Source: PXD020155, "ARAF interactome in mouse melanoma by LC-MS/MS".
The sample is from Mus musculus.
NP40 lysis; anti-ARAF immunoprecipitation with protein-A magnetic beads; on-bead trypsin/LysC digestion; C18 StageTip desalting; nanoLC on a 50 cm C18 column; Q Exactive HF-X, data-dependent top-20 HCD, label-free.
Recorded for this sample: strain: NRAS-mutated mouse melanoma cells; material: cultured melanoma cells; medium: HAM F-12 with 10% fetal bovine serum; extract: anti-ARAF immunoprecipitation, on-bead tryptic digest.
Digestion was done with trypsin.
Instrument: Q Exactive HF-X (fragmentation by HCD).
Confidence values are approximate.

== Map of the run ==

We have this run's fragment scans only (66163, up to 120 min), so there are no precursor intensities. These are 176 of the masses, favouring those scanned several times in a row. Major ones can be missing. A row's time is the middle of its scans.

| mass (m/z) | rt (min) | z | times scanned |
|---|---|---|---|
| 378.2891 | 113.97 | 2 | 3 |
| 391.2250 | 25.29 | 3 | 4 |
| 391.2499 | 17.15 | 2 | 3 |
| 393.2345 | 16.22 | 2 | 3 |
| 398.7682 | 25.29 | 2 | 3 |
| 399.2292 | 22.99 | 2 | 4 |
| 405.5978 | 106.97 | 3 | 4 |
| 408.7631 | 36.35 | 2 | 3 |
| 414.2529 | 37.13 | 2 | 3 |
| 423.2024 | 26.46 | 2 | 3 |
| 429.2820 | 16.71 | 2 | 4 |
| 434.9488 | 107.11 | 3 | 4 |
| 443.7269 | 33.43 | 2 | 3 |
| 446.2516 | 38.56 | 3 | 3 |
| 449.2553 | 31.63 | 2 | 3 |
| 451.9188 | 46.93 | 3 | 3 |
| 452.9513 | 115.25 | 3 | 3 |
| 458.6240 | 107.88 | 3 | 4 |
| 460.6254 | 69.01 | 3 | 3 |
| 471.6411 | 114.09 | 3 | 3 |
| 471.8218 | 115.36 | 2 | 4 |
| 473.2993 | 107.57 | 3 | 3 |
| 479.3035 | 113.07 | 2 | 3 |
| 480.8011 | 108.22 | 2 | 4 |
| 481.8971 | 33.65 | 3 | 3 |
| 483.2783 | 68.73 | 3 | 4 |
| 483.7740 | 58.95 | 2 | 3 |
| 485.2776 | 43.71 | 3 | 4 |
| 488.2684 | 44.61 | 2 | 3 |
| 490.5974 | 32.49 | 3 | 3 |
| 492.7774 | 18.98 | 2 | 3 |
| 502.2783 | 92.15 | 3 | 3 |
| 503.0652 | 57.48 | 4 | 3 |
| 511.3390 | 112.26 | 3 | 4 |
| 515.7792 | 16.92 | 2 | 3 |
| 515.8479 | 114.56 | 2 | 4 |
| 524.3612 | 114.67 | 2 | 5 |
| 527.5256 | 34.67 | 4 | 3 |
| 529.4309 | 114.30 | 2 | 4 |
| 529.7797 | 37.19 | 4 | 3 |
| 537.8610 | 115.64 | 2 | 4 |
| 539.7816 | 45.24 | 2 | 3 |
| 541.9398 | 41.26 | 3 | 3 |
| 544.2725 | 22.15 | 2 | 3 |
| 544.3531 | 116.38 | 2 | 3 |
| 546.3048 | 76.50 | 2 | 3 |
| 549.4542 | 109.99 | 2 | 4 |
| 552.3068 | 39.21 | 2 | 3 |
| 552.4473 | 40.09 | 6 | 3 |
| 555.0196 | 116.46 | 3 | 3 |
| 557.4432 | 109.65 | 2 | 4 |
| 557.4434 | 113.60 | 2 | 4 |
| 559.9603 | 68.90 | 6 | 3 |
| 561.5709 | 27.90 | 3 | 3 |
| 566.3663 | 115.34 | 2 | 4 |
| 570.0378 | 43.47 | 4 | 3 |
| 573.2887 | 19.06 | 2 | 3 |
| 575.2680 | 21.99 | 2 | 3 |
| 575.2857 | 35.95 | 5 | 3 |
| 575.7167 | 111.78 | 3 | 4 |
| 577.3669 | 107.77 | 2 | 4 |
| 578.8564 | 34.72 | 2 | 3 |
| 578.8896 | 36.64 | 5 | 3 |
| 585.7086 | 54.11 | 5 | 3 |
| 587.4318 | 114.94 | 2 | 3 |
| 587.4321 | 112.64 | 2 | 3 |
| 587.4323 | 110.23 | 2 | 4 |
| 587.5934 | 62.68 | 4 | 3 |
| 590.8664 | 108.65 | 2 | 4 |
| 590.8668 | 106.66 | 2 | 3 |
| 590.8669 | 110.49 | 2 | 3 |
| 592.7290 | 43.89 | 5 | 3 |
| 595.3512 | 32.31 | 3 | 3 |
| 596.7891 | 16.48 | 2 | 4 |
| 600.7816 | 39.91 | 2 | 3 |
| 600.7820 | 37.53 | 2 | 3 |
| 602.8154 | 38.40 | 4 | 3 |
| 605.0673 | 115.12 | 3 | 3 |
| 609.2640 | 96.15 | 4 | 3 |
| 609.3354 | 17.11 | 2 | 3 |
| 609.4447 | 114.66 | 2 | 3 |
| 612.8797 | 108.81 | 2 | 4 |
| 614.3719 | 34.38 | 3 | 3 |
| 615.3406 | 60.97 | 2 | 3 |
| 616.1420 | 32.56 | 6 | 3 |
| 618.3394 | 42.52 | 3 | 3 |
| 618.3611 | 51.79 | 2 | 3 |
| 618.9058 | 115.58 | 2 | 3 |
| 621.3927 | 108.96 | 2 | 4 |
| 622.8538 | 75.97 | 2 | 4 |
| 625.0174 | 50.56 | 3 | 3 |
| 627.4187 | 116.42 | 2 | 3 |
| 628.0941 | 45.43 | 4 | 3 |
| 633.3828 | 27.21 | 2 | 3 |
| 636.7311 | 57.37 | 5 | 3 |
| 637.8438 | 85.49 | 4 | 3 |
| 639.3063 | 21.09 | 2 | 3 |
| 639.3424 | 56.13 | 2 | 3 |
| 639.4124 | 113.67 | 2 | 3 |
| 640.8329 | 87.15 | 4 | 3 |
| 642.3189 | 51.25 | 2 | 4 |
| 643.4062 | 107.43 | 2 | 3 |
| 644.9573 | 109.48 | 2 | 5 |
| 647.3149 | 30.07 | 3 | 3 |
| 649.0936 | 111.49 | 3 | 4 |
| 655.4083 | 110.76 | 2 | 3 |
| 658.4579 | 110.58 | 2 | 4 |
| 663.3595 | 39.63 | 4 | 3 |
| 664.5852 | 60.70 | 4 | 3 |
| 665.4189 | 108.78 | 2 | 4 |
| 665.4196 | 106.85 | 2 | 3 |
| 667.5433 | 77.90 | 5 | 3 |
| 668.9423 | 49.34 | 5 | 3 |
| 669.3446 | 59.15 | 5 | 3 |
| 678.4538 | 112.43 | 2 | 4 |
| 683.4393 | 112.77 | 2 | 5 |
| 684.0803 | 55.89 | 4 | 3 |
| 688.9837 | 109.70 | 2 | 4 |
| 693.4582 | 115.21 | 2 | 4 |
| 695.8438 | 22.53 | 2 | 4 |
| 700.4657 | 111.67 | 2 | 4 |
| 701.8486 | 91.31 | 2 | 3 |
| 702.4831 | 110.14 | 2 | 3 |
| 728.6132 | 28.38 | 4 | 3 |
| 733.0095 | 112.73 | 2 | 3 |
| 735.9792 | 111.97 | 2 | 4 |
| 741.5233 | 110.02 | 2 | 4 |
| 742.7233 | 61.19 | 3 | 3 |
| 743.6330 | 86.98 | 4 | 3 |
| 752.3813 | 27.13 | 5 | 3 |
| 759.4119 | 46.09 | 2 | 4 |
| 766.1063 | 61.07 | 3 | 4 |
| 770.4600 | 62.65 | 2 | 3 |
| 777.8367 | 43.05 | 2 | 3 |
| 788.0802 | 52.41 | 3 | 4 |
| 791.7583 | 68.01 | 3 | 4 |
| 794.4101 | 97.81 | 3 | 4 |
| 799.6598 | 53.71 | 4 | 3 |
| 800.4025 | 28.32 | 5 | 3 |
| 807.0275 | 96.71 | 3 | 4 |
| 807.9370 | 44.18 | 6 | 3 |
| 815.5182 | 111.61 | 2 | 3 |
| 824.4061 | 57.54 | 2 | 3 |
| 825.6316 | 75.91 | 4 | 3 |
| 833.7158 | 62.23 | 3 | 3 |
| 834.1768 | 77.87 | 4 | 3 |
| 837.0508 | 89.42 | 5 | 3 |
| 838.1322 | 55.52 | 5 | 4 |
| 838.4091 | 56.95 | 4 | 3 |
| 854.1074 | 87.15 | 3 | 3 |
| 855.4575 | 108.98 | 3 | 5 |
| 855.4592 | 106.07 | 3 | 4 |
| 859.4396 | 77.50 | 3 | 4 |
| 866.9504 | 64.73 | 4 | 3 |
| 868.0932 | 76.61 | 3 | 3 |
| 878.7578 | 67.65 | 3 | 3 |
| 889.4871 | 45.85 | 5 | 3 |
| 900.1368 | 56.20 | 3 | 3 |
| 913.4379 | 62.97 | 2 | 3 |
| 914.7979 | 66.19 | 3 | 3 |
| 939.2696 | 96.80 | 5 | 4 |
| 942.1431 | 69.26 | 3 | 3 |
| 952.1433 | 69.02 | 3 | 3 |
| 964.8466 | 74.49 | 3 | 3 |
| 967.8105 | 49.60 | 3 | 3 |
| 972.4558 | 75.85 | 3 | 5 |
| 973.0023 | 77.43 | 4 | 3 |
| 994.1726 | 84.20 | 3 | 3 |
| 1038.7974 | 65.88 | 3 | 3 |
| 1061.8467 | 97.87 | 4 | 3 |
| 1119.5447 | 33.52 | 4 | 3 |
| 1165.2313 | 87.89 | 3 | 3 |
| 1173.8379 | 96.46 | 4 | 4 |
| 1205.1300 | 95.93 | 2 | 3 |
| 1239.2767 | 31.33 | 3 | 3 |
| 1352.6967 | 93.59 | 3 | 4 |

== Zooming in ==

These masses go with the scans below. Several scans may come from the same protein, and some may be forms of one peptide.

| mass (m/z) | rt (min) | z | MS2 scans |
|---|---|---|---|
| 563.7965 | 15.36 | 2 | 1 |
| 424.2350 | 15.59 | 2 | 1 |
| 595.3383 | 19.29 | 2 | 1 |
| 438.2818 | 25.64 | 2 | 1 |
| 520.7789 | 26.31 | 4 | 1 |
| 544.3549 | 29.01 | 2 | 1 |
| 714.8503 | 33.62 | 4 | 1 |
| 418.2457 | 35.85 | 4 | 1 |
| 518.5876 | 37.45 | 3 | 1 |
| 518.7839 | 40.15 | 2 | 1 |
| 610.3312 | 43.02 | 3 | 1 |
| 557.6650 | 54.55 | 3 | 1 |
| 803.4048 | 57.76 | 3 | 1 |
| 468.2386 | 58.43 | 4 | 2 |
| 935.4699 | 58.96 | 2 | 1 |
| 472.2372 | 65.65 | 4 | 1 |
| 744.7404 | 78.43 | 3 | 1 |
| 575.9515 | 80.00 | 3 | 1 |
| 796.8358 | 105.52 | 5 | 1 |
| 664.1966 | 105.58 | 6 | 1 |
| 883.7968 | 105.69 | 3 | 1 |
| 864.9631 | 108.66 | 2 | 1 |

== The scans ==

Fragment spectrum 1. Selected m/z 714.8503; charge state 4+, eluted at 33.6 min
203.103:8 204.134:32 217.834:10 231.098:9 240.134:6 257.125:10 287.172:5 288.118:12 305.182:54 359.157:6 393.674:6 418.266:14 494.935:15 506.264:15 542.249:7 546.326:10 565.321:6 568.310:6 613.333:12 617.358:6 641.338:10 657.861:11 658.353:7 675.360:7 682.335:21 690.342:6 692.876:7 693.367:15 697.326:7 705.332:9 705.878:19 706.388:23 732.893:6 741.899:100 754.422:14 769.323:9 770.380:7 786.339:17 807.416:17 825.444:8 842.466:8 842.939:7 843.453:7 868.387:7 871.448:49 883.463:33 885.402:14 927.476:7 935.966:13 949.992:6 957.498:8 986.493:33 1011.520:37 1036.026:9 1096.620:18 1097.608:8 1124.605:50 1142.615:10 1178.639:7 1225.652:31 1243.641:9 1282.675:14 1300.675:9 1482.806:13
Assignment: NAASQQDAVTEGAMPAATGKDQPPSTGKK
Assignment confidence: very high, 99%
Source protein: Myb-binding protein 1A (Mybbp1a, Q7TPV4)
Fragment matches:
| m/z | ion |
|---|---|
| 617.358 | y6 |
| 842.466 | y8 +QP |
| 957.498 | y9 +D |
| 1142.615 | y11 +GK |
| 1243.641 | y12 +T |
| 657.861 | y13++ +A |
| 693.367 | y14++ +A |
| 1482.806 | y15 +P |
| 741.899 | y15++ |
| 494.935 | y15+++ |
| 807.416 | y16++ +M |
| 842.939 | y17++ +A |
| 871.448 | y18++ +G |
| 935.966 | y19++ +E |
| 986.493 | y20++ +T |
| 1036.026 | y21++ +V |
| 257.125 | b3 +NAA |
| 786.339 | b8 |
| 885.402 | b9 +V |
| 825.444 | y8-NH3 |
| 1124.605 | y11-H2O |
| 1225.652 | y12-H2O |
| 613.333 | y12-H2O++ |
| 732.893 | y15-H2O++ |
| 769.323 | b8-NH3 |
| 868.387 | b9-NH3 |
| 203.103 | internal-TE-CO |
| 231.098 | internal-TE |
| 240.134 | internal-PAA |
| 287.172 | internal-TGK |
| 288.118 | internal-TEG |
| 359.157 | internal-TEGA |
| 568.310 | internal-PPSTGK |

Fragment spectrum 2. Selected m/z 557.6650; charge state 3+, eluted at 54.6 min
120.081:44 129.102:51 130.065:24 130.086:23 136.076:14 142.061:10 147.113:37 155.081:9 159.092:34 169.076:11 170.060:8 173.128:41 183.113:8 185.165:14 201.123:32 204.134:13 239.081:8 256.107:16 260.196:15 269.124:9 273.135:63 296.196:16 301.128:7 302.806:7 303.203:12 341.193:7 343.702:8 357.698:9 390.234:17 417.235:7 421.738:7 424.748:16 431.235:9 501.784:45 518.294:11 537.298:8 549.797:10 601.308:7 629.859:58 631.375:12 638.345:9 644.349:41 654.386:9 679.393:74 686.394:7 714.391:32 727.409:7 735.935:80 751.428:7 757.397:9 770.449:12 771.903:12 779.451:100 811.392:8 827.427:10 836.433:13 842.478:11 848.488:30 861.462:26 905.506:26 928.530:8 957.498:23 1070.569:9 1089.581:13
Assignment: LSLVSRSPSLLQSGVK
Assignment confidence: very high, 99%
Source protein: Myb-binding protein 1A (Mybbp1a, Q7TPV4)
Fragment matches:
| m/z | ion |
|---|---|
| 147.113 | y1 +K |
| 303.203 | y3 +GV |
| 390.234 | y4 +S |
| 518.294 | y5 +Q |
| 631.375 | y6 +L |
| 629.859 | y12++ |
| 679.393 | y13++ +V |
| 735.935 | y14++ +L |
| 779.451 | y15++ +S |
| 201.123 | b2 +LS |
| 129.102 | y1-H2O |
| 130.086 | y1-NH3 |
| 770.449 | y15-H2O++ |
| 183.113 | b2-H2O |
| 296.196 | b3-H2O |
| 173.128 | a2 |
| 341.193 | internal-RSP |

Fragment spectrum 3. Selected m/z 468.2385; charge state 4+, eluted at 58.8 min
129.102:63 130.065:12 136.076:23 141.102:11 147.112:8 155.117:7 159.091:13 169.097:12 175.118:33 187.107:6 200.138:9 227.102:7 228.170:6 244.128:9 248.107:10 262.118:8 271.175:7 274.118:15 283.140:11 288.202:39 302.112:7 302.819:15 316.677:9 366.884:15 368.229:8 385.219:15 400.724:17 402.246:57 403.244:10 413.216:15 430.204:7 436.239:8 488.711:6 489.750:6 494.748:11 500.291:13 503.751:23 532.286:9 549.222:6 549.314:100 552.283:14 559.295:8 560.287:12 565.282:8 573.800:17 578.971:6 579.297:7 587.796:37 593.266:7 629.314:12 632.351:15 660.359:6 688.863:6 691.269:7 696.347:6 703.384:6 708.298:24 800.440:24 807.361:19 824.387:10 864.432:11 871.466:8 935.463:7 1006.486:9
Assignment: KDWYDVKAPAM[+15.9949]FNIR
Assignment confidence: very high, 99%
Source protein: Small ribosomal subunit protein eS1 (Rps3a, P97351)
Fragment matches:
| m/z | ion |
|---|---|
| 175.118 | y1 +R |
| 288.202 | y2 +I |
| 402.246 | y3 +N |
| 549.314 | y4 +F |
| 696.347 | y5 +M[+15.9949] |
| 864.432 | y7 +PA |
| 532.286 | y9++ +KA |
| 244.128 | b2 +KD |
| 430.204 | b3 +W |
| 593.266 | b4 +Y |
| 708.298 | b5 +D |
| 807.361 | b6 +V |
| 935.463 | b7 +K |
| 1006.486 | b8 +A |
| 503.751 | b8++ |
| 552.283 | b9++ +P |
| 587.796 | b10++ +A |
| 271.175 | y2-NH3 |
| 385.219 | y3-NH3 |
| 632.351 | y5-CH4SO |
| 703.384 | y6-CH4SO |
| 800.440 | y7-CH4SO |
| 500.291 | y9-CH4SO++ |
| 227.102 | b2-NH3 |
| 691.269 | b5-NH3 |
| 494.748 | b8-H2O++ |
| 141.102 | internal-AP-CO |
| 169.097 | internal-AP |
| 200.138 | internal-KA |
| 228.170 | internal-VK |
| 262.118 | internal-FN |
| 274.118 | internal-DW-CO |
| 302.112 | internal-DW |
| 368.229 | internal-KAPA |
| 136.076 | imm(Y) |
| 159.091 | imm(W) |

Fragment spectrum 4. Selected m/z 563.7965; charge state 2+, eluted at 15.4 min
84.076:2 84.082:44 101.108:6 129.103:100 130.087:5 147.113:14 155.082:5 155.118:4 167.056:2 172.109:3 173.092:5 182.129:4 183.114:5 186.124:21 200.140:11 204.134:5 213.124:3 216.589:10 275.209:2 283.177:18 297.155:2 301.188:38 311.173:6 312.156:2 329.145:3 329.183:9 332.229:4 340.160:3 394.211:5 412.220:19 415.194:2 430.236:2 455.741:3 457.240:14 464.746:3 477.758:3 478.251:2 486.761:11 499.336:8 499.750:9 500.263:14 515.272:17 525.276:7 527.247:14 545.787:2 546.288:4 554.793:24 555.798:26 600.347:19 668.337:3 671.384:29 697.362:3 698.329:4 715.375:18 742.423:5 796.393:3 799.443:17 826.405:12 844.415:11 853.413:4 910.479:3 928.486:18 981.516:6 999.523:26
Assignment: PGKEDGNKPGK
Assignment confidence: high, 90%
Source protein: Immunoglobulin G-binding protein A (spa, P38507, Staphylococcus aureus), a common contaminant
Fragment matches:
| m/z | ion |
|---|---|
| 147.113 | y1 +K |
| 204.134 | y2 +G |
| 301.188 | y3 +P |
| 600.347 | y6 +GNK |
| 715.375 | y7 +D |
| 844.415 | y8 +E |
| 486.761 | y9++ +K |
| 515.272 | y10++ +G |
| 155.082 | b2 +PG |
| 283.177 | b3 +K |
| 412.220 | b4 +E |
| 527.247 | b5 +D |
| 826.405 | b8 +GNK |
| 129.103 | y1-H2O |
| 130.087 | y1-NH3 |
| 186.124 | y2-H2O |
| 697.362 | y7-H2O |
| 477.758 | y9-H2O++ |
| 478.251 | y9-NH3++ |
| 394.211 | b4-H2O |
| 554.793 | p-H2O++ |
| 415.194 | internal-DGNK |
| 84.082 | imm(K-NH3) |
| 101.108 | imm(K) |
Probably mixed in: KAEGAPNQGKK, 2+, precursor 564.31. Ions: b2 200.140, y2 275.209, b3 329.183, y3 332.229, b5 457.240, b7 668.337, y6 671.384, y7 742.423, b8 796.393, y8 799.443, b9 853.413, y9 928.486, b10 981.516, y10 999.523

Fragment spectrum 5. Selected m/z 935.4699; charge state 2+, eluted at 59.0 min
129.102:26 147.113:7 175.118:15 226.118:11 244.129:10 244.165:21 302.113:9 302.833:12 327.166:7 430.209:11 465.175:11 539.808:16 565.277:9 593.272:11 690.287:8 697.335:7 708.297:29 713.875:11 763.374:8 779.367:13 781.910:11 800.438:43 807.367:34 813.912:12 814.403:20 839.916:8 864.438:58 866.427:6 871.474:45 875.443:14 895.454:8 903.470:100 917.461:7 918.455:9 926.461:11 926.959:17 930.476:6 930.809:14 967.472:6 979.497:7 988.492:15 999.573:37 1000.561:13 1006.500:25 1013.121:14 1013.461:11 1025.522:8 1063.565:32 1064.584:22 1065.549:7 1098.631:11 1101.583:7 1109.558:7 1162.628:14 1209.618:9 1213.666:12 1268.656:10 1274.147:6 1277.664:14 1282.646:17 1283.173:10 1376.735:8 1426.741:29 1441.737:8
Same neutral mass as scan 3, at another charge and at about the same time. The peaks in common include scan 3's b2, b3, b4, b5, b6, b8, y1 and y7.
Assignment: KDWYDVKAPAM[+15.9949]FNIR
Assignment confidence: very high, 99%
Source protein: Small ribosomal subunit protein eS1 (Rps3a, P97351)
Fragment matches:
| m/z | ion |
|---|---|
| 175.118 | y1 +R |
| 864.438 | y7 |
| 1063.565 | y9 +KA |
| 1162.628 | y10 +V |
| 1277.664 | y11 +D |
| 813.912 | y13++ +WY |
| 244.129 | b2 +KD |
| 430.209 | b3 +W |
| 593.272 | b4 +Y |
| 708.297 | b5 +D |
| 807.367 | b6 +V |
| 1006.500 | b8 +KA |
| 800.438 | y7-CH4SO |
| 871.474 | y8-CH4SO |
| 918.455 | y8-NH3 |
| 999.573 | y9-CH4SO |
| 1213.666 | y11-CH4SO |
| 1376.735 | y12-CH4SO |
| 781.910 | y13-CH4SO++ |
| 226.118 | b2-H2O |
| 690.287 | b5-H2O |
| 917.461 | b7-H2O |
| 988.492 | b8-H2O |
| 565.277 | a4 |
| 779.367 | a6 |
| 903.470 | p-CH4SO++ |
| 926.461 | p-H2O++ |
| 926.959 | p-NH3++ |
| 465.175 | internal-DWY |

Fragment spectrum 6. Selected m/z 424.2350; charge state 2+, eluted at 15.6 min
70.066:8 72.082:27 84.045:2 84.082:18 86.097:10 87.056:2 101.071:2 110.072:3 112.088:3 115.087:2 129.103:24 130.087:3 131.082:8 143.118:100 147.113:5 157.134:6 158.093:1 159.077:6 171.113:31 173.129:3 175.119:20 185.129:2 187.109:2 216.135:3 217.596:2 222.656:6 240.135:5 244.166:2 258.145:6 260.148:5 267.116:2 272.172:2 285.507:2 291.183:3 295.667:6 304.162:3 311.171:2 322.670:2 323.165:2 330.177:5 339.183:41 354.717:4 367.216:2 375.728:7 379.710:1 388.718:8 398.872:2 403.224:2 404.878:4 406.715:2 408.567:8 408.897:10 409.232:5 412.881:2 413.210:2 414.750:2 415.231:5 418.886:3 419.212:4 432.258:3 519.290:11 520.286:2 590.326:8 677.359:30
Assignment: AVSASKER
Assignment confidence: very high, 99%
Source protein: Histone H1.5 (H1-5, P43276)
Fragment matches:
| m/z | ion |
|---|---|
| 175.119 | y1 +R |
| 304.162 | y2 +E |
| 432.258 | y3 +K |
| 519.290 | y4 +S |
| 260.148 | y4++ |
| 590.326 | y5 +A |
| 295.667 | y5++ |
| 677.359 | y6 +S |
| 339.183 | y6++ |
| 388.718 | y7++ +V |
| 171.113 | b2 +AV |
| 258.145 | b3 +S |
| 158.093 | y1-NH3 |
| 330.177 | y6-H2O++ |
| 379.710 | y7-H2O++ |
| 240.135 | b3-H2O |
| 311.171 | b4-H2O |
| 143.118 | a2 |
| 415.231 | p-H2O++ |
| 131.082 | internal-SA-CO |
| 159.077 | internal-SA |
| 187.109 | internal-VS |
| 216.135 | internal-SK |
| 72.082 | imm(V) |
| 84.045 | imm(E-H2O) |
| 84.082 | imm(K-NH3) |
| 112.088 | imm(R-NH3) |

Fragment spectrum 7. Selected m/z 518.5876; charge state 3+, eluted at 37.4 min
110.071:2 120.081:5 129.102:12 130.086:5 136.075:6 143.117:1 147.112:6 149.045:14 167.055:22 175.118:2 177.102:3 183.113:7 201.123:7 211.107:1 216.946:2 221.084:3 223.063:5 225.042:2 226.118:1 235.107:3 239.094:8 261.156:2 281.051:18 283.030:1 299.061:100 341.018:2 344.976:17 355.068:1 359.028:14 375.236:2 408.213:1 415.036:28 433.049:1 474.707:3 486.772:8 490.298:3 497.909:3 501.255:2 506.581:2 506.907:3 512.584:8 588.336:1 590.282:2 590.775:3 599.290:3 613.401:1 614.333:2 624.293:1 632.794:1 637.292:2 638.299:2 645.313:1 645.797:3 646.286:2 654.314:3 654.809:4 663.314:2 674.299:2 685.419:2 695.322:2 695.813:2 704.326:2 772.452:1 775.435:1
Assignment: EVQTNDLKEVVNK, carrying a calcium ion in place of two protons (+37.947 Da) at an undetermined site
Assignment confidence: low, 40%
Source protein: Small ribosomal subunit protein eS1 (Rps3a, P97351), if the peptide is right
Fragment matches:
| m/z | ion |
|---|---|
| 147.112 | y1 +K |
| 261.156 | y2 +N |
| 588.336 | y5 +EVV |
| 599.290 | y10++ |
| 663.314 | y11++ +Q |
| 704.326 | b12++ |
| 129.102 | y1-H2O |
| 130.086 | y1-NH3 |
| 590.282 | y10-H2O++ |
| 590.775 | y10-NH3++ |
| 654.314 | y11-H2O++ |
| 654.809 | y11-NH3++ |
| 211.107 | b2-H2O |
| 474.707 | b8-H2O++ |
| 638.299 | b11-H2O++ |
| 695.322 | b12-H2O++ |
| 695.813 | b12-NH3++ |
| 201.123 | a2 |
| 512.584 | p-H2O+++ |

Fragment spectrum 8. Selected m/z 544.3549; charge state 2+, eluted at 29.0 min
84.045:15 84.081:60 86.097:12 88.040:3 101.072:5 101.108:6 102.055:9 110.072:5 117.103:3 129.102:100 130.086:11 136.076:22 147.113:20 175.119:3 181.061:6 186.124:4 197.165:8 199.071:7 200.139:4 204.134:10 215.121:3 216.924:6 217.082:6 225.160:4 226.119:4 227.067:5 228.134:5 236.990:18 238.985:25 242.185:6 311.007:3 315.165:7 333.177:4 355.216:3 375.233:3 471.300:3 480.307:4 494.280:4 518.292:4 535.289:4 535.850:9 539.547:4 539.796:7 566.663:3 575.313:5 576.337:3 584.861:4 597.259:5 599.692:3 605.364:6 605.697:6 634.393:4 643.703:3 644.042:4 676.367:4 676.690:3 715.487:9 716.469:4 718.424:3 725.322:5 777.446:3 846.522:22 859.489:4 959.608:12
Assignment: KLMTVRIVK
Assignment confidence: very high, 99%
Source protein: Small ribosomal subunit protein uS7 (Rps5, P97461)
Fragment matches:
| m/z | ion |
|---|---|
| 147.113 | y1 +K |
| 715.487 | y6 |
| 846.522 | y7 +M |
| 959.608 | y8 +L |
| 480.307 | y8++ |
| 242.185 | b2 +KL |
| 471.300 | b8++ |
| 129.102 | y1-H2O |
| 130.086 | y1-NH3 |
| 225.160 | b2-NH3 |
| 355.216 | b3-H2O |
| 101.108 | a1 |
| 535.850 | p-NH3++ |
| 84.081 | imm(K-NH3) |
| 86.097 | imm(L/I) |

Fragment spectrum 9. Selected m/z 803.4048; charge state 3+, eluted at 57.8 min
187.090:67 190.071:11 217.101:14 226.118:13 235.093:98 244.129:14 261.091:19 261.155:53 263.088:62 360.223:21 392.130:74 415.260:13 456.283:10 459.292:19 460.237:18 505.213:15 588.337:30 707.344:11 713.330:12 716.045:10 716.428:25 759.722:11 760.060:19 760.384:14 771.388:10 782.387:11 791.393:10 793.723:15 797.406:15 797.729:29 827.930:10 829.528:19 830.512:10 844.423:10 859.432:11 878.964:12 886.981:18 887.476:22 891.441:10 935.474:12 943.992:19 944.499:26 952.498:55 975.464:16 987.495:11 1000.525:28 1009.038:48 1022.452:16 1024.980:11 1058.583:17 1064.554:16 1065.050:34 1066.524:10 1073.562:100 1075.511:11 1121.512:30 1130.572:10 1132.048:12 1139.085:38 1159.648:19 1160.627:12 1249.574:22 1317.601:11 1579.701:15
Assignment: MMEIMTREVQTNDLKEVVNK
Assignment confidence: very high, 99%
Source protein: Small ribosomal subunit protein eS1 (Rps3a, P97351)
Fragment matches:
| m/z | ion |
|---|---|
| 261.155 | y2 +NK |
| 360.223 | y3 +V |
| 459.292 | y4 +V |
| 588.337 | y5 +E |
| 716.428 | y6 +K |
| 415.260 | y7++ +L |
| 1058.583 | y9 +ND |
| 886.981 | y15++ |
| 952.498 | y16++ +M |
| 1009.038 | y17++ +I |
| 1073.562 | y18++ +E |
| 716.045 | y18+++ |
| 1139.085 | y19++ +M |
| 759.722 | y19+++ |
| 263.088 | b2 +MM |
| 392.130 | b3 +E |
| 505.213 | b4 +I |
| 1022.452 | b8 |
| 1121.512 | b9 +V |
| 1249.574 | b10 +Q |
| 1579.701 | b13 +TND |
| 975.464 | b16++ +LKE |
| 1024.980 | b17++ +V |
| 244.129 | y2-NH3 |
| 827.930 | y14-NH3++ |
| 943.992 | y16-NH3++ |
| 1000.525 | y17-NH3++ |
| 1064.554 | y18-H2O++ |
| 1065.050 | y18-NH3++ |
| 1130.572 | y19-NH3++ |
| 235.093 | a2 |
| 797.406 | p-H2O+++ |
| 797.729 | p-NH3+++ |
| 261.091 | internal-ME |
| 456.283 | internal-KEVV |
| 760.060 | y19+++ M+1 |
| 887.476 | y15++ M+1 |
| 944.499 | y16-NH3++ M+1 |

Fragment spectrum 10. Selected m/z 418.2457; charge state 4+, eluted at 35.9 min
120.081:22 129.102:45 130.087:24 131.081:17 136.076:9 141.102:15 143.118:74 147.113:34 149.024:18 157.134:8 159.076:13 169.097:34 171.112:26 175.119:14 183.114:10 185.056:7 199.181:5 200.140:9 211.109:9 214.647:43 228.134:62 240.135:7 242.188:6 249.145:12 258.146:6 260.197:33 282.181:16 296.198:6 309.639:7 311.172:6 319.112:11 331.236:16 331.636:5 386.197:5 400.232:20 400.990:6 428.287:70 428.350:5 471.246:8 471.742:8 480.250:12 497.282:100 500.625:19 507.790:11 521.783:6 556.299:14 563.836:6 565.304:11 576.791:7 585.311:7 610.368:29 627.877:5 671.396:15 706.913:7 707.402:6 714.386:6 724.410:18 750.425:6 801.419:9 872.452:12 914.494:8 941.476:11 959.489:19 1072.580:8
Compared with scan 6, this peptide measures about 822.50 Da heavier. Shared peaks include scan 6's b2 and b3. Moved by the same mass, divided by the ion's charge: scan 6's y4++ to 671.396 (y13++ here), y5++ to 706.913 (y14++ here), y6++ to 750.425 (y15++ here).
Assignment: AVSASKERGGVSLPALK
Assignment confidence: very high, 99%
Source protein: Histone H1.5 (H1-5, P43276)
Fragment matches:
| m/z | ion |
|---|---|
| 147.113 | y1 +K |
| 260.197 | y2 +L |
| 331.236 | y3 +A |
| 428.287 | y4 +P |
| 214.647 | y4++ |
| 563.836 | y11++ |
| 627.877 | y12++ +K |
| 671.396 | y13++ +S |
| 706.913 | y14++ +A |
| 750.425 | y15++ +S |
| 500.625 | y15+++ |
| 171.112 | b2 +AV |
| 258.146 | b3 +S |
| 521.783 | b11++ |
| 565.304 | b12++ +S |
| 129.102 | y1-H2O |
| 130.087 | y1-NH3 |
| 242.188 | y2-H2O |
| 240.135 | b3-H2O |
| 311.172 | b4-H2O |
| 556.299 | b12-H2O++ |
| 143.118 | a2 |
| 282.181 | internal-LPA |

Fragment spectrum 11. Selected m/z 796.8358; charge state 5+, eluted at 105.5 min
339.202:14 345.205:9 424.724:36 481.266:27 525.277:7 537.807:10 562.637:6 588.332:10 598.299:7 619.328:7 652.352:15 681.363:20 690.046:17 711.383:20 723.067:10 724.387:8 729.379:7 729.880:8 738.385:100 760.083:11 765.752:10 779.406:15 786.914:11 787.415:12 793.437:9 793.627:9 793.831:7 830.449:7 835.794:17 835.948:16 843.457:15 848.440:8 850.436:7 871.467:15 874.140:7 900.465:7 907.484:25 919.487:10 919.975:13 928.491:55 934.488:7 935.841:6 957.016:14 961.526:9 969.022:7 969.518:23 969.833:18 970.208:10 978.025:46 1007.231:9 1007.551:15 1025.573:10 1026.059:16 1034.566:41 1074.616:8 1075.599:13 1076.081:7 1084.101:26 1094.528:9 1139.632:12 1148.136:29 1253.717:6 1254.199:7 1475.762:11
Assignment: HAFEIIHLLTGENPLQVLVNAIINSGPREDSTRIGR
Assignment confidence: very high, 99%
Source protein: Small ribosomal subunit protein uS7 (Rps5, P97461)
Fragment matches:
| m/z | ion |
|---|---|
| 345.205 | y6++ |
| 779.406 | y14++ |
| 835.948 | y15++ +I |
| 871.467 | y16++ +A |
| 928.491 | y17++ +N |
| 619.328 | y17+++ |
| 978.025 | y18++ +V |
| 652.352 | y18+++ |
| 1034.566 | y19++ +L |
| 690.046 | y19+++ |
| 1084.101 | y20++ +V |
| 723.067 | y20+++ |
| 1148.136 | y21++ +Q |
| 765.752 | y21+++ |
| 835.794 | y23+++ +PL |
| 935.841 | y26+++ +GEN |
| 969.518 | y27+++ +T |
| 598.299 | b5 |
| 711.383 | b6 +I |
| 848.440 | b7 +H |
| 424.724 | b7++ |
| 961.526 | b8 +L |
| 481.266 | b8++ |
| 1074.616 | b9 +L |
| 537.807 | b9++ |
| 588.332 | b10++ +T |
| 681.363 | b12++ +GE |
| 1475.762 | b13 +N |
| 738.385 | b13++ |
| 786.914 | b14++ +P |
| 843.457 | b15++ +L |
| 562.637 | b15+++ |
| 907.484 | b16++ +Q |
| 957.016 | b17++ +V |
| 919.487 | y17-H2O++ |
| 919.975 | y17-NH3++ |
| 969.022 | y18-H2O++ |
| 1026.059 | y19-NH3++ |
| 729.379 | b13-H2O++ |
| 339.202 | internal-PLQ |
| 729.880 | b13-H2O++ M+1 |
| 787.415 | b14++ M+1 |

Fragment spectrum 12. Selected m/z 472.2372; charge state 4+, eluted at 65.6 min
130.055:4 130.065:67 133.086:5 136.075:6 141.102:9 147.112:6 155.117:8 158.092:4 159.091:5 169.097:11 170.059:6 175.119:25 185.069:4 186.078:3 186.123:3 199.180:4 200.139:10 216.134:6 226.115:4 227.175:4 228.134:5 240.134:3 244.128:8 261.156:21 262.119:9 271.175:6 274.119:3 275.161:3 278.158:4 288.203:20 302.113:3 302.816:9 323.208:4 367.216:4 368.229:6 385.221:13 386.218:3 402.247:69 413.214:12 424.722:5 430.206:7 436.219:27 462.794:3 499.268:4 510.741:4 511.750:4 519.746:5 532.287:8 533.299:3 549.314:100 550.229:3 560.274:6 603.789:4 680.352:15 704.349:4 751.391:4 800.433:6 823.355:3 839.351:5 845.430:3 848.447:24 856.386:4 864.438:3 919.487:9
Relative to scan 3, the neutral mass is about 15.99 Da heavier. The peaks in common include that scan's b2, y1, y2, y3 and y4.
Assignment: KDW[+31.9898]YDVKAPAMFNIR
Assignment confidence: low, 55%
Source protein: Small ribosomal subunit protein eS1 (Rps3a, P97351), if the peptide is right
Fragment matches:
| m/z | ion |
|---|---|
| 175.119 | y1 +R |
| 288.203 | y2 +I |
| 402.247 | y3 +N |
| 549.314 | y4 +F |
| 275.161 | y4++ |
| 680.352 | y5 +M |
| 751.391 | y6 +A |
| 848.447 | y7 +P |
| 424.722 | y7++ |
| 919.487 | y8 +A |
| 244.128 | b2 +KD |
| 839.351 | b6 |
| 519.746 | b8++ +KA |
| 603.789 | b10++ +PA |
| 158.092 | y1-NH3 |
| 271.175 | y2-NH3 |
| 385.221 | y3-NH3 |
| 532.287 | y4-NH3 |
| 704.349 | y12-NH3++ |
| 226.115 | b2-H2O |
| 510.741 | b8-H2O++ |
| 216.134 | a2 |
| 141.102 | internal-AP-CO |
| 169.097 | internal-AP |
| 200.139 | internal-KA |
| 228.134 | internal-NI |
| 240.134 | internal-APA |
| 262.119 | internal-FN |
| 368.229 | internal-KAPA |
| 136.075 | imm(Y) |
| 159.091 | imm(W) |

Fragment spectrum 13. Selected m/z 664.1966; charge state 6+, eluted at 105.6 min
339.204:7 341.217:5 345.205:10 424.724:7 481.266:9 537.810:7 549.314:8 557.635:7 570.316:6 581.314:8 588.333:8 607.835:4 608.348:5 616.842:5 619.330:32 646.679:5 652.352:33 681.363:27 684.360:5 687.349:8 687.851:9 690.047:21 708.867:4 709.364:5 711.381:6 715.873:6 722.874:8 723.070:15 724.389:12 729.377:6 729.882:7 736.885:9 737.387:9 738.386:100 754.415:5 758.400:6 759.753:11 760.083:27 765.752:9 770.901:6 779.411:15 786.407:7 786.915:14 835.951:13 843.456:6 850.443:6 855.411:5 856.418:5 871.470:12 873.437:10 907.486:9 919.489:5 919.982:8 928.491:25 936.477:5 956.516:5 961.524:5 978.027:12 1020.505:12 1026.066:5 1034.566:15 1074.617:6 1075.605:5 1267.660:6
The same neutral mass as scan 11, at another charge and at about the same time. Shared peaks include scan 11's y17++, y17+++, y18++, y18+++, y19++, y19+++, y20+++ and y21+++.
Assignment: HAFEIIHLLTGENPLQVLVNAIINSGPREDSTRIGR
Assignment confidence: very high, 99%
Source protein: Small ribosomal subunit protein uS7 (Rps5, P97461)
Fragment matches:
| m/z | ion |
|---|---|
| 345.205 | y6++ |
| 722.874 | y13++ |
| 779.411 | y14++ +I |
| 835.951 | y15++ +I |
| 557.635 | y15+++ |
| 871.470 | y16++ +A |
| 581.314 | y16+++ |
| 928.491 | y17++ +N |
| 619.330 | y17+++ |
| 978.027 | y18++ +V |
| 652.352 | y18+++ |
| 1034.566 | y19++ +L |
| 690.047 | y19+++ |
| 723.070 | y20+++ +V |
| 765.752 | y21+++ +Q |
| 711.381 | b6 |
| 424.724 | b7++ +H |
| 961.524 | b8 +L |
| 481.266 | b8++ |
| 1074.617 | b9 +L |
| 537.810 | b9++ |
| 588.333 | b10++ +T |
| 616.842 | b11++ +G |
| 681.363 | b12++ +E |
| 738.386 | b13++ +N |
| 786.915 | b14++ +P |
| 843.456 | b15++ +L |
| 907.486 | b16++ +Q |
| 770.901 | y14-NH3++ |
| 919.489 | y17-H2O++ |
| 919.982 | y17-NH3++ |
| 607.835 | b11-H2O++ |
| 729.377 | b13-H2O++ |
| 339.204 | internal-PLQ |
| 341.217 | internal-LQV |
| 729.882 | b13-H2O++ M+1 |

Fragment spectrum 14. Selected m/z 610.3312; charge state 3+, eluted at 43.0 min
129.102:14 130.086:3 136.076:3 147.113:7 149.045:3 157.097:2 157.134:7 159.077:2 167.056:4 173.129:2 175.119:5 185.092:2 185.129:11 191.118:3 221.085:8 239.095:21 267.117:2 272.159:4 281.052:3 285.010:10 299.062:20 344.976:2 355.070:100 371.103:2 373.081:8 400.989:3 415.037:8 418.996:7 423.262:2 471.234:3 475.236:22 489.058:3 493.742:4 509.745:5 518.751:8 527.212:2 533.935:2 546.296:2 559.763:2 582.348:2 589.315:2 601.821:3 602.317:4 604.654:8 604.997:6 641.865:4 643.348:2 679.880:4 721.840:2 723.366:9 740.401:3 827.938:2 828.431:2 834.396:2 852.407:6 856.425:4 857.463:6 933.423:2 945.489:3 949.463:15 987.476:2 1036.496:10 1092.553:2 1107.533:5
Assignment: RAQDASLNVPERAVFR
Assignment confidence: low, 60%
Source protein: Myb-binding protein 1A (Mybbp1a, Q7TPV4), if the peptide is right
Fragment matches:
| m/z | ion |
|---|---|
| 175.119 | y1 +R |
| 679.880 | y12++ |
| 471.234 | b4 |
| 856.425 | b8 |
| 827.938 | b15++ |
| 857.463 | y7-NH3 |
| 828.431 | y15-NH3++ |
| 604.654 | p-NH3+++ |
Probably mixed in: IASPEGQDYLK, 2+, precursor 610.81. Ions: y1 147.113, b2 185.129, b3 272.159, y3 423.262, y6 723.366, y7 852.407, y8 949.463, y9 1036.496, y10 1107.533

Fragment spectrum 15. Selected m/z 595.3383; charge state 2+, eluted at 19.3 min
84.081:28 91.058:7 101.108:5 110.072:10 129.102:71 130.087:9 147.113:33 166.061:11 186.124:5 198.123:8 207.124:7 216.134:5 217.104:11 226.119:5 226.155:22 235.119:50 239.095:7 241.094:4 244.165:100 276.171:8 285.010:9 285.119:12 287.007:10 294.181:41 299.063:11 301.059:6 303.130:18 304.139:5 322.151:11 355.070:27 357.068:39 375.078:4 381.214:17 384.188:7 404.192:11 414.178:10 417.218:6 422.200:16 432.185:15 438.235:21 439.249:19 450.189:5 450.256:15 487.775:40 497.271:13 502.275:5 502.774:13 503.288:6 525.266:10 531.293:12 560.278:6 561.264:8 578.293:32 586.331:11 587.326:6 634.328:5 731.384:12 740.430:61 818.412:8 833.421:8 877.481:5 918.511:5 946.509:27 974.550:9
Assignment: KSPHPQSALPK
Assignment confidence: very high, 99%
Source protein: Myb-binding protein 1A (Mybbp1a, Q7TPV4)
Fragment matches:
| m/z | ion |
|---|---|
| 147.113 | y1 +K |
| 244.165 | y2 +P |
| 740.430 | y7 |
| 877.481 | y8 +H |
| 439.249 | y8++ |
| 974.550 | y9 +P |
| 487.775 | y9++ |
| 531.293 | y10++ +S |
| 216.134 | b2 +KS |
| 833.421 | b8 |
| 417.218 | b8++ |
| 946.509 | b9 +L |
| 129.102 | y1-H2O |
| 130.087 | y1-NH3 |
| 226.155 | y2-H2O |
| 198.123 | b2-H2O |
| 101.108 | a1 |
| 918.511 | a9 |
| 586.331 | p-H2O++ |
| 304.139 | internal-SPH-H2O |
| 322.151 | internal-SPH |
| 384.188 | internal-PQSA |
| 497.271 | internal-PQSAL |
| 84.081 | imm(K-NH3) |
| 110.072 | imm(H) |

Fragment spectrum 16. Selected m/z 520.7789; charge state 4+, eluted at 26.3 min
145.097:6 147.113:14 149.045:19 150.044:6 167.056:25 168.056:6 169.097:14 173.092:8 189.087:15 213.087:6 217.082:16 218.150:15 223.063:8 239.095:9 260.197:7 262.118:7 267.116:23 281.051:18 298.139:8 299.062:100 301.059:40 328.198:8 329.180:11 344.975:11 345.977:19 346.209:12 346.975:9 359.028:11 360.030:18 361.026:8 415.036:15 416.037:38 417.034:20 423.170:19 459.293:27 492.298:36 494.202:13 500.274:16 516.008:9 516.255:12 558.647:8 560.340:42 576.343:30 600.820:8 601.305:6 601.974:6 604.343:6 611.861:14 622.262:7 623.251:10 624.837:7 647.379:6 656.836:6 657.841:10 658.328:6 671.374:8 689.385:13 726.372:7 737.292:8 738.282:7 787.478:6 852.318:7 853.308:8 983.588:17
Assignment: SETAPAETAAPAPVEKSPAKK
Assignment confidence: high, 90%
Source protein: Histone H1.5 (H1-5, P43276)
Fragment matches:
| m/z | ion |
|---|---|
| 147.113 | y1 +K |
| 983.588 | y9 |
| 492.298 | y9++ |
| 576.343 | y11++ +PA |
| 611.861 | y12++ +A |
| 647.379 | y13++ +A |
| 217.082 | b2 +SE |
| 689.385 | y14-NH3++ |
| 189.087 | a2 |

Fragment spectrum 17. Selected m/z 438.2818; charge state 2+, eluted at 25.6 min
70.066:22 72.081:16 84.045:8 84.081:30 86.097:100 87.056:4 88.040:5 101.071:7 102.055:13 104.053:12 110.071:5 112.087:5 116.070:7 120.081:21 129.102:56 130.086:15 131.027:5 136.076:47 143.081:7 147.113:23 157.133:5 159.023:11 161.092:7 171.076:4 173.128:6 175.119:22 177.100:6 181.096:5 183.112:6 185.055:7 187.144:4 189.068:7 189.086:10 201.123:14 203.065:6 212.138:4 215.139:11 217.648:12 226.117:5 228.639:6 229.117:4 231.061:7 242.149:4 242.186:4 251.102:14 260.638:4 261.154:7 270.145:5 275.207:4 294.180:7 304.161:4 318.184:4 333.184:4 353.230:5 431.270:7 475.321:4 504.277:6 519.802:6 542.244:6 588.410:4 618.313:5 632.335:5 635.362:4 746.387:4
Assignment: STVISLKK
Assignment confidence: high, 95%
Source protein: A-kinase anchor protein 13 (Akap13, E9Q394)
Fragment matches:
| m/z | ion |
|---|---|
| 147.113 | y1 +K |
| 275.207 | y2 +K |
| 475.321 | y4 +SL |
| 588.410 | y5 +I |
| 189.086 | b2 +ST |
| 129.102 | y1-H2O |
| 130.086 | y1-NH3 |
| 171.076 | b2-H2O |
| 270.145 | b3-H2O |
| 161.092 | a2 |
| 72.081 | imm(V) |
| 84.081 | imm(K-NH3) |
| 86.097 | imm(L/I) |

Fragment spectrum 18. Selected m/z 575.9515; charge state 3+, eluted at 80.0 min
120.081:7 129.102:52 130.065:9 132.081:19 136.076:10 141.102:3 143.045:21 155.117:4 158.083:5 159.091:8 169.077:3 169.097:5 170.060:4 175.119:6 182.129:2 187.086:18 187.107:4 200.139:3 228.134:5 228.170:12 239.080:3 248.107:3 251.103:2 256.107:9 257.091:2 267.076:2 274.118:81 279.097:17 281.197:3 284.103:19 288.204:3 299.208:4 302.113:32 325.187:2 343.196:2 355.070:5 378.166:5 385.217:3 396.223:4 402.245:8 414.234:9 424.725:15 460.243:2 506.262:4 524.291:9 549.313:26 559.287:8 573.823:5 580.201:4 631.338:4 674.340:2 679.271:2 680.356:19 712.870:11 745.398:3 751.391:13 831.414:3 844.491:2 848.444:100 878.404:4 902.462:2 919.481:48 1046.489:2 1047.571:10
Compared with scan 3, the neutral mass is about 144.09 Da lighter. Recurring here: that scan's y1, y2, y3 and y4. Moved by the same mass, divided by the ion's charge: that scan's y9++ to 460.243 (y8++ here).
Assignment: DWYDVKAPAMFNIR
Assignment confidence: very high, 99%
Source protein: Small ribosomal subunit protein eS1 (Rps3a, P97351)
Fragment matches:
| m/z | ion |
|---|---|
| 175.119 | y1 +R |
| 288.204 | y2 +I |
| 402.245 | y3 +N |
| 549.313 | y4 +F |
| 680.356 | y5 +M |
| 751.391 | y6 +A |
| 848.444 | y7 +P |
| 424.725 | y7++ |
| 919.481 | y8 +A |
| 460.243 | y8++ |
| 1047.571 | y9 +K |
| 524.291 | y9++ |
| 573.823 | y10++ +V |
| 631.338 | y11++ +D |
| 712.870 | y12++ +Y |
| 302.113 | b2 +DW |
| 580.201 | b4 +YD |
| 679.271 | b5 +V |
| 878.404 | b7 +KA |
| 1046.489 | b9 +PA |
| 385.217 | y3-NH3 |
| 831.414 | y7-NH3 |
| 902.462 | y8-NH3 |
| 284.103 | b2-H2O |
| 274.118 | a2 |
| 141.102 | internal-AP-CO |
| 169.097 | internal-AP |
| 200.139 | internal-KA |
| 228.134 | internal-NI |
| 228.170 | internal-VK |
| 251.103 | internal-YD-CO |
| 279.097 | internal-YD |
| 299.208 | internal-VKA |
| 343.196 | internal-DVK |
| 378.166 | internal-YDV |
| 414.234 | internal-DVKA |
| 506.262 | internal-YDVK |
| 120.081 | imm(F) |
| 136.076 | imm(Y) |
| 159.091 | imm(W) |

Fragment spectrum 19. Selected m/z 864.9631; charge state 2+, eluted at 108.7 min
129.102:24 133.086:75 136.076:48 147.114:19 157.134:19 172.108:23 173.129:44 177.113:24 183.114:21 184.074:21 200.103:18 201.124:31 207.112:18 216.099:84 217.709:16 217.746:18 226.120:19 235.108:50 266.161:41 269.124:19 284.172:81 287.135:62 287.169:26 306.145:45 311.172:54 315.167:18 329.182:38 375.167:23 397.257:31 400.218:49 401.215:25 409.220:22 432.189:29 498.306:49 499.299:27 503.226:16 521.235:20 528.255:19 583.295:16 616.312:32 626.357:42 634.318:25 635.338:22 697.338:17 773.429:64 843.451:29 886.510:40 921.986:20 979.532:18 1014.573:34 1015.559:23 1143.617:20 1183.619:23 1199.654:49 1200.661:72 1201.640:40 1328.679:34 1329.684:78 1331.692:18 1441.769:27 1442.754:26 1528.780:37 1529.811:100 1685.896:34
Assignment: NTLAAKDAIM[+15.9949]RMLHK
Assignment confidence: low, 50%
Alternative assignments: NTLAAKDAIMRM[+15.9949]LHK [low, 50%]
Source protein: Vigilin (4921511C20Rik, Q8BVT7)
Fragment matches for the leading candidate:
| m/z | ion |
|---|---|
| 147.114 | y1 +K |
| 284.172 | y2 +H |
| 397.257 | y3 +L |
| 1015.559 | y8 |
| 216.099 | b2 +NT |
| 329.182 | b3 +L |
| 400.218 | b4 +A |
| 1201.640 | b11 |
| 129.102 | y1-H2O |
| 266.161 | y2-H2O |
| 311.172 | b3-H2O |
| 1183.619 | b11-H2O |
| 315.167 | internal-AKD |

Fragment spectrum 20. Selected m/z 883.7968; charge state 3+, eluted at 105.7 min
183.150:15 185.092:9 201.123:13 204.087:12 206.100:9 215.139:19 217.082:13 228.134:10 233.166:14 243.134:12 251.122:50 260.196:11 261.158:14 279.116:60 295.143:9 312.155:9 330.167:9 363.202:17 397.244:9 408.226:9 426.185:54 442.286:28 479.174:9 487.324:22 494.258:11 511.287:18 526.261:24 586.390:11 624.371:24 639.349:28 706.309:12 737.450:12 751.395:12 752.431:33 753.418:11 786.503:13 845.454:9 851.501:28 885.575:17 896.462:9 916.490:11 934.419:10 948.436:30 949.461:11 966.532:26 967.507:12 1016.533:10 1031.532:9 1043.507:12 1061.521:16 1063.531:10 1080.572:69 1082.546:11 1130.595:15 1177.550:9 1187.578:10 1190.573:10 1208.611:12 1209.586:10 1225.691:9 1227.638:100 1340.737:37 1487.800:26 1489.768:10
Assignment: LESLM[+15.9949]GSVDLFSEDNIPSLVNILK
Assignment confidence: high, 90%
Source protein: Myb-binding protein 1A (Mybbp1a, Q7TPV4)
Fragment matches:
| m/z | ion |
|---|---|
| 260.196 | y2 +LK |
| 487.324 | y4 +NI |
| 586.390 | y5 +V |
| 786.503 | y7 +SL |
| 442.286 | y8++ +P |
| 1225.691 | y11 +DNI |
| 243.134 | b2 +LE |
| 330.167 | b3 +S |
| 948.436 | b9 |
| 1061.521 | b10 +L |
| 1208.611 | b11 +F |
| 312.155 | b3-H2O |
| 1043.507 | b10-H2O |
| 1190.573 | b11-H2O |
| 215.139 | a2 |

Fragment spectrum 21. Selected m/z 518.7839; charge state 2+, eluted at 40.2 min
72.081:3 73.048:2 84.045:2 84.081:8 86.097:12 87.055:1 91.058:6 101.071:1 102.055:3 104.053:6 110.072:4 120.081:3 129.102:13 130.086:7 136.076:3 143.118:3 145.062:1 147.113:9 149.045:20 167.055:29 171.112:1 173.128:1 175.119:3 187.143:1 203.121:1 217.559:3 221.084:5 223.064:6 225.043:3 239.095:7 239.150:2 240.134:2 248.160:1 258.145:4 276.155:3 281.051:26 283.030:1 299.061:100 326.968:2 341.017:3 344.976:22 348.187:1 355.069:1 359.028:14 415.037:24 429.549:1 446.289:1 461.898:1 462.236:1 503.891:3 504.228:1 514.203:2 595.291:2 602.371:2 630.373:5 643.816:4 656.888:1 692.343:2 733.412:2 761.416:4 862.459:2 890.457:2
Assignment: VRFNLMEK
Assignment confidence: high, 90%
Source protein: Splicing factor 3B subunit 5 (Sf3b5, Q923D4)
Fragment matches:
| m/z | ion |
|---|---|
| 147.113 | y1 +K |
| 276.155 | y2 +E |
| 630.373 | b5 |
| 761.416 | b6 +M |
| 890.457 | b7 +E |
| 129.102 | y1-H2O |
| 130.086 | y1-NH3 |
| 258.145 | y2-H2O |
| 239.150 | b2-NH3 |
| 862.459 | a7 |
| 72.081 | imm(V) |
| 84.045 | imm(E-H2O) |
| 84.081 | imm(K-NH3) |
| 86.097 | imm(L/I) |
| 87.055 | imm(N) |
| 102.055 | imm(E) |
| 104.053 | imm(M) |
| 120.081 | imm(F) |

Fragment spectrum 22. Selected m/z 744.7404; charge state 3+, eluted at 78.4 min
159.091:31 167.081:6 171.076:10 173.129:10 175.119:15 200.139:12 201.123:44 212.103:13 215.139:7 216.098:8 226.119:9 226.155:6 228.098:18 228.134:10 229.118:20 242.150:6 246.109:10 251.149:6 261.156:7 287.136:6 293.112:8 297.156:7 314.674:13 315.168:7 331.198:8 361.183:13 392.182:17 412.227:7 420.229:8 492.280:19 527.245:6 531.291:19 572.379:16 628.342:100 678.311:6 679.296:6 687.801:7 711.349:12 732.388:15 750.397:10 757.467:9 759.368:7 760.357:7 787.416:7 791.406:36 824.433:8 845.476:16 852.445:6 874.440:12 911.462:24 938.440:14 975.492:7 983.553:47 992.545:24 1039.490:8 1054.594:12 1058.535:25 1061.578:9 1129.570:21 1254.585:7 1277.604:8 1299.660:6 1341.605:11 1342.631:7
Assignment: KEDLVFIFWAPENAPLKSK
Assignment confidence: high, 90%
Source protein: Cofilin-1 (Cfl1, P18760)
Fragment matches:
| m/z | ion |
|---|---|
| 572.379 | y5 |
| 757.467 | y7 +NA |
| 983.553 | y9 +PE |
| 492.280 | y9++ |
| 1054.594 | y10 +A |
| 824.433 | y14++ |
| 732.388 | b6 |
| 845.476 | b7 +I |
| 992.545 | b8 +F |
| 159.091 | imm(W) |
Probably mixed in: DLYANTVLSGGTTM[+15.9949]YPGIADR, 3+, precursor 744.36. Ions: y1 175.119, b2 229.118, y3 361.183, b3 392.182, y5 531.291, y6 628.342, b6 678.311, y7 791.406, y8 938.440, y9 1039.490, y12 1254.585, y13 1341.605

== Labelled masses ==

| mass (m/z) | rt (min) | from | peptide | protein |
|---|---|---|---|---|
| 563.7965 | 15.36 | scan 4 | PGKEDGNKPGK | spa of Staphylococcus aureus, a contaminant |
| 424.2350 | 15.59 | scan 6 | AVSASKER | H1-5 |
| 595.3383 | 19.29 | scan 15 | KSPHPQSALPK | Mybbp1a |
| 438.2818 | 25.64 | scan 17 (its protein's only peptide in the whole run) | STVISLKK | Akap13 (rests on one peptide) |
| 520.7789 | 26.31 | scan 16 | SETAPAETAAPAPVEKSPAKK | H1-5 |
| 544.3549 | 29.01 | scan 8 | KLMTVRIVK | Rps5 |
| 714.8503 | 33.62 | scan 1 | NAASQQDAVTEGAMPAATGKDQPPSTGKK | Mybbp1a |
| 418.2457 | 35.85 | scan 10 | AVSASKERGGVSLPALK | H1-5 |
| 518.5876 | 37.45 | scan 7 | EVQTNDLKEVVNK plus a calcium ion in place of two protons (+37.947 Da), site not determined (only a guess) | Rps3a, if the peptide is right |
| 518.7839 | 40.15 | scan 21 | VRFNLMEK | Sf3b5 |
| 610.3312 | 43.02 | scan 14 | RAQDASLNVPERAVFR (uncertain) | Mybbp1a, if the peptide is right |
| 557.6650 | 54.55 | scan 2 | LSLVSRSPSLLQSGVK | Mybbp1a |
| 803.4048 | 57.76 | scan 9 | MMEIMTREVQTNDLKEVVNK | Rps3a |
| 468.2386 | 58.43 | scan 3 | KDWYDVKAPAM[+15.9949]FNIR | Rps3a |
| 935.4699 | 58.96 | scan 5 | KDWYDVKAPAM[+15.9949]FNIR | Rps3a |
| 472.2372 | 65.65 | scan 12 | KDW[+31.9898]YDVKAPAMFNIR (uncertain) | Rps3a, if the peptide is right |
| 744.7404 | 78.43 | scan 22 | KEDLVFIFWAPENAPLKSK | Cfl1 |
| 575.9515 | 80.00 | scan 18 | DWYDVKAPAMFNIR | Rps3a |
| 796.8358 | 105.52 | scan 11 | HAFEIIHLLTGENPLQVLVNAIINSGPREDSTRIGR | Rps5 |
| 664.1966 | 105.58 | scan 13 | HAFEIIHLLTGENPLQVLVNAIINSGPREDSTRIGR | Rps5 |
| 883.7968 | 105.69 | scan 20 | LESLM[+15.9949]GSVDLFSEDNIPSLVNILK | Mybbp1a |
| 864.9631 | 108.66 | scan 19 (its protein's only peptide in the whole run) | NTLAAKDAIM[+15.9949]RMLHK (site uncertain) | Vigilin (Q8BVT7) (rests on one peptide) |

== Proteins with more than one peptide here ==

- Scans 1, 2, 15 and 20: 4 peptides of Myb-binding protein 1A (Mybbp1a, Q7TPV4). These scans cover residues 227-250, 1195-1223, 1302-1312 and 1317-1332 of its 1344 residues. Scan 14 may belong here too.
- Scans 3, 5, 9 and 18: 3 peptides of Small ribosomal subunit protein eS1 (Rps3a, P97351). These scans cover residues 28-42 and 168-187 of its 264 residues. Scans 7 and 12 may belong here too.
- Scans 6, 10 and 16: 3 peptides of Histone H1.5 (H1-5, P43276). These scans cover residues 2-22 and 47-63 of its 223 residues.
- Scans 8, 11 and 13: 2 peptides of Small ribosomal subunit protein uS7 (Rps5, P97461). These scans cover residues 86-130 of its 204 residues.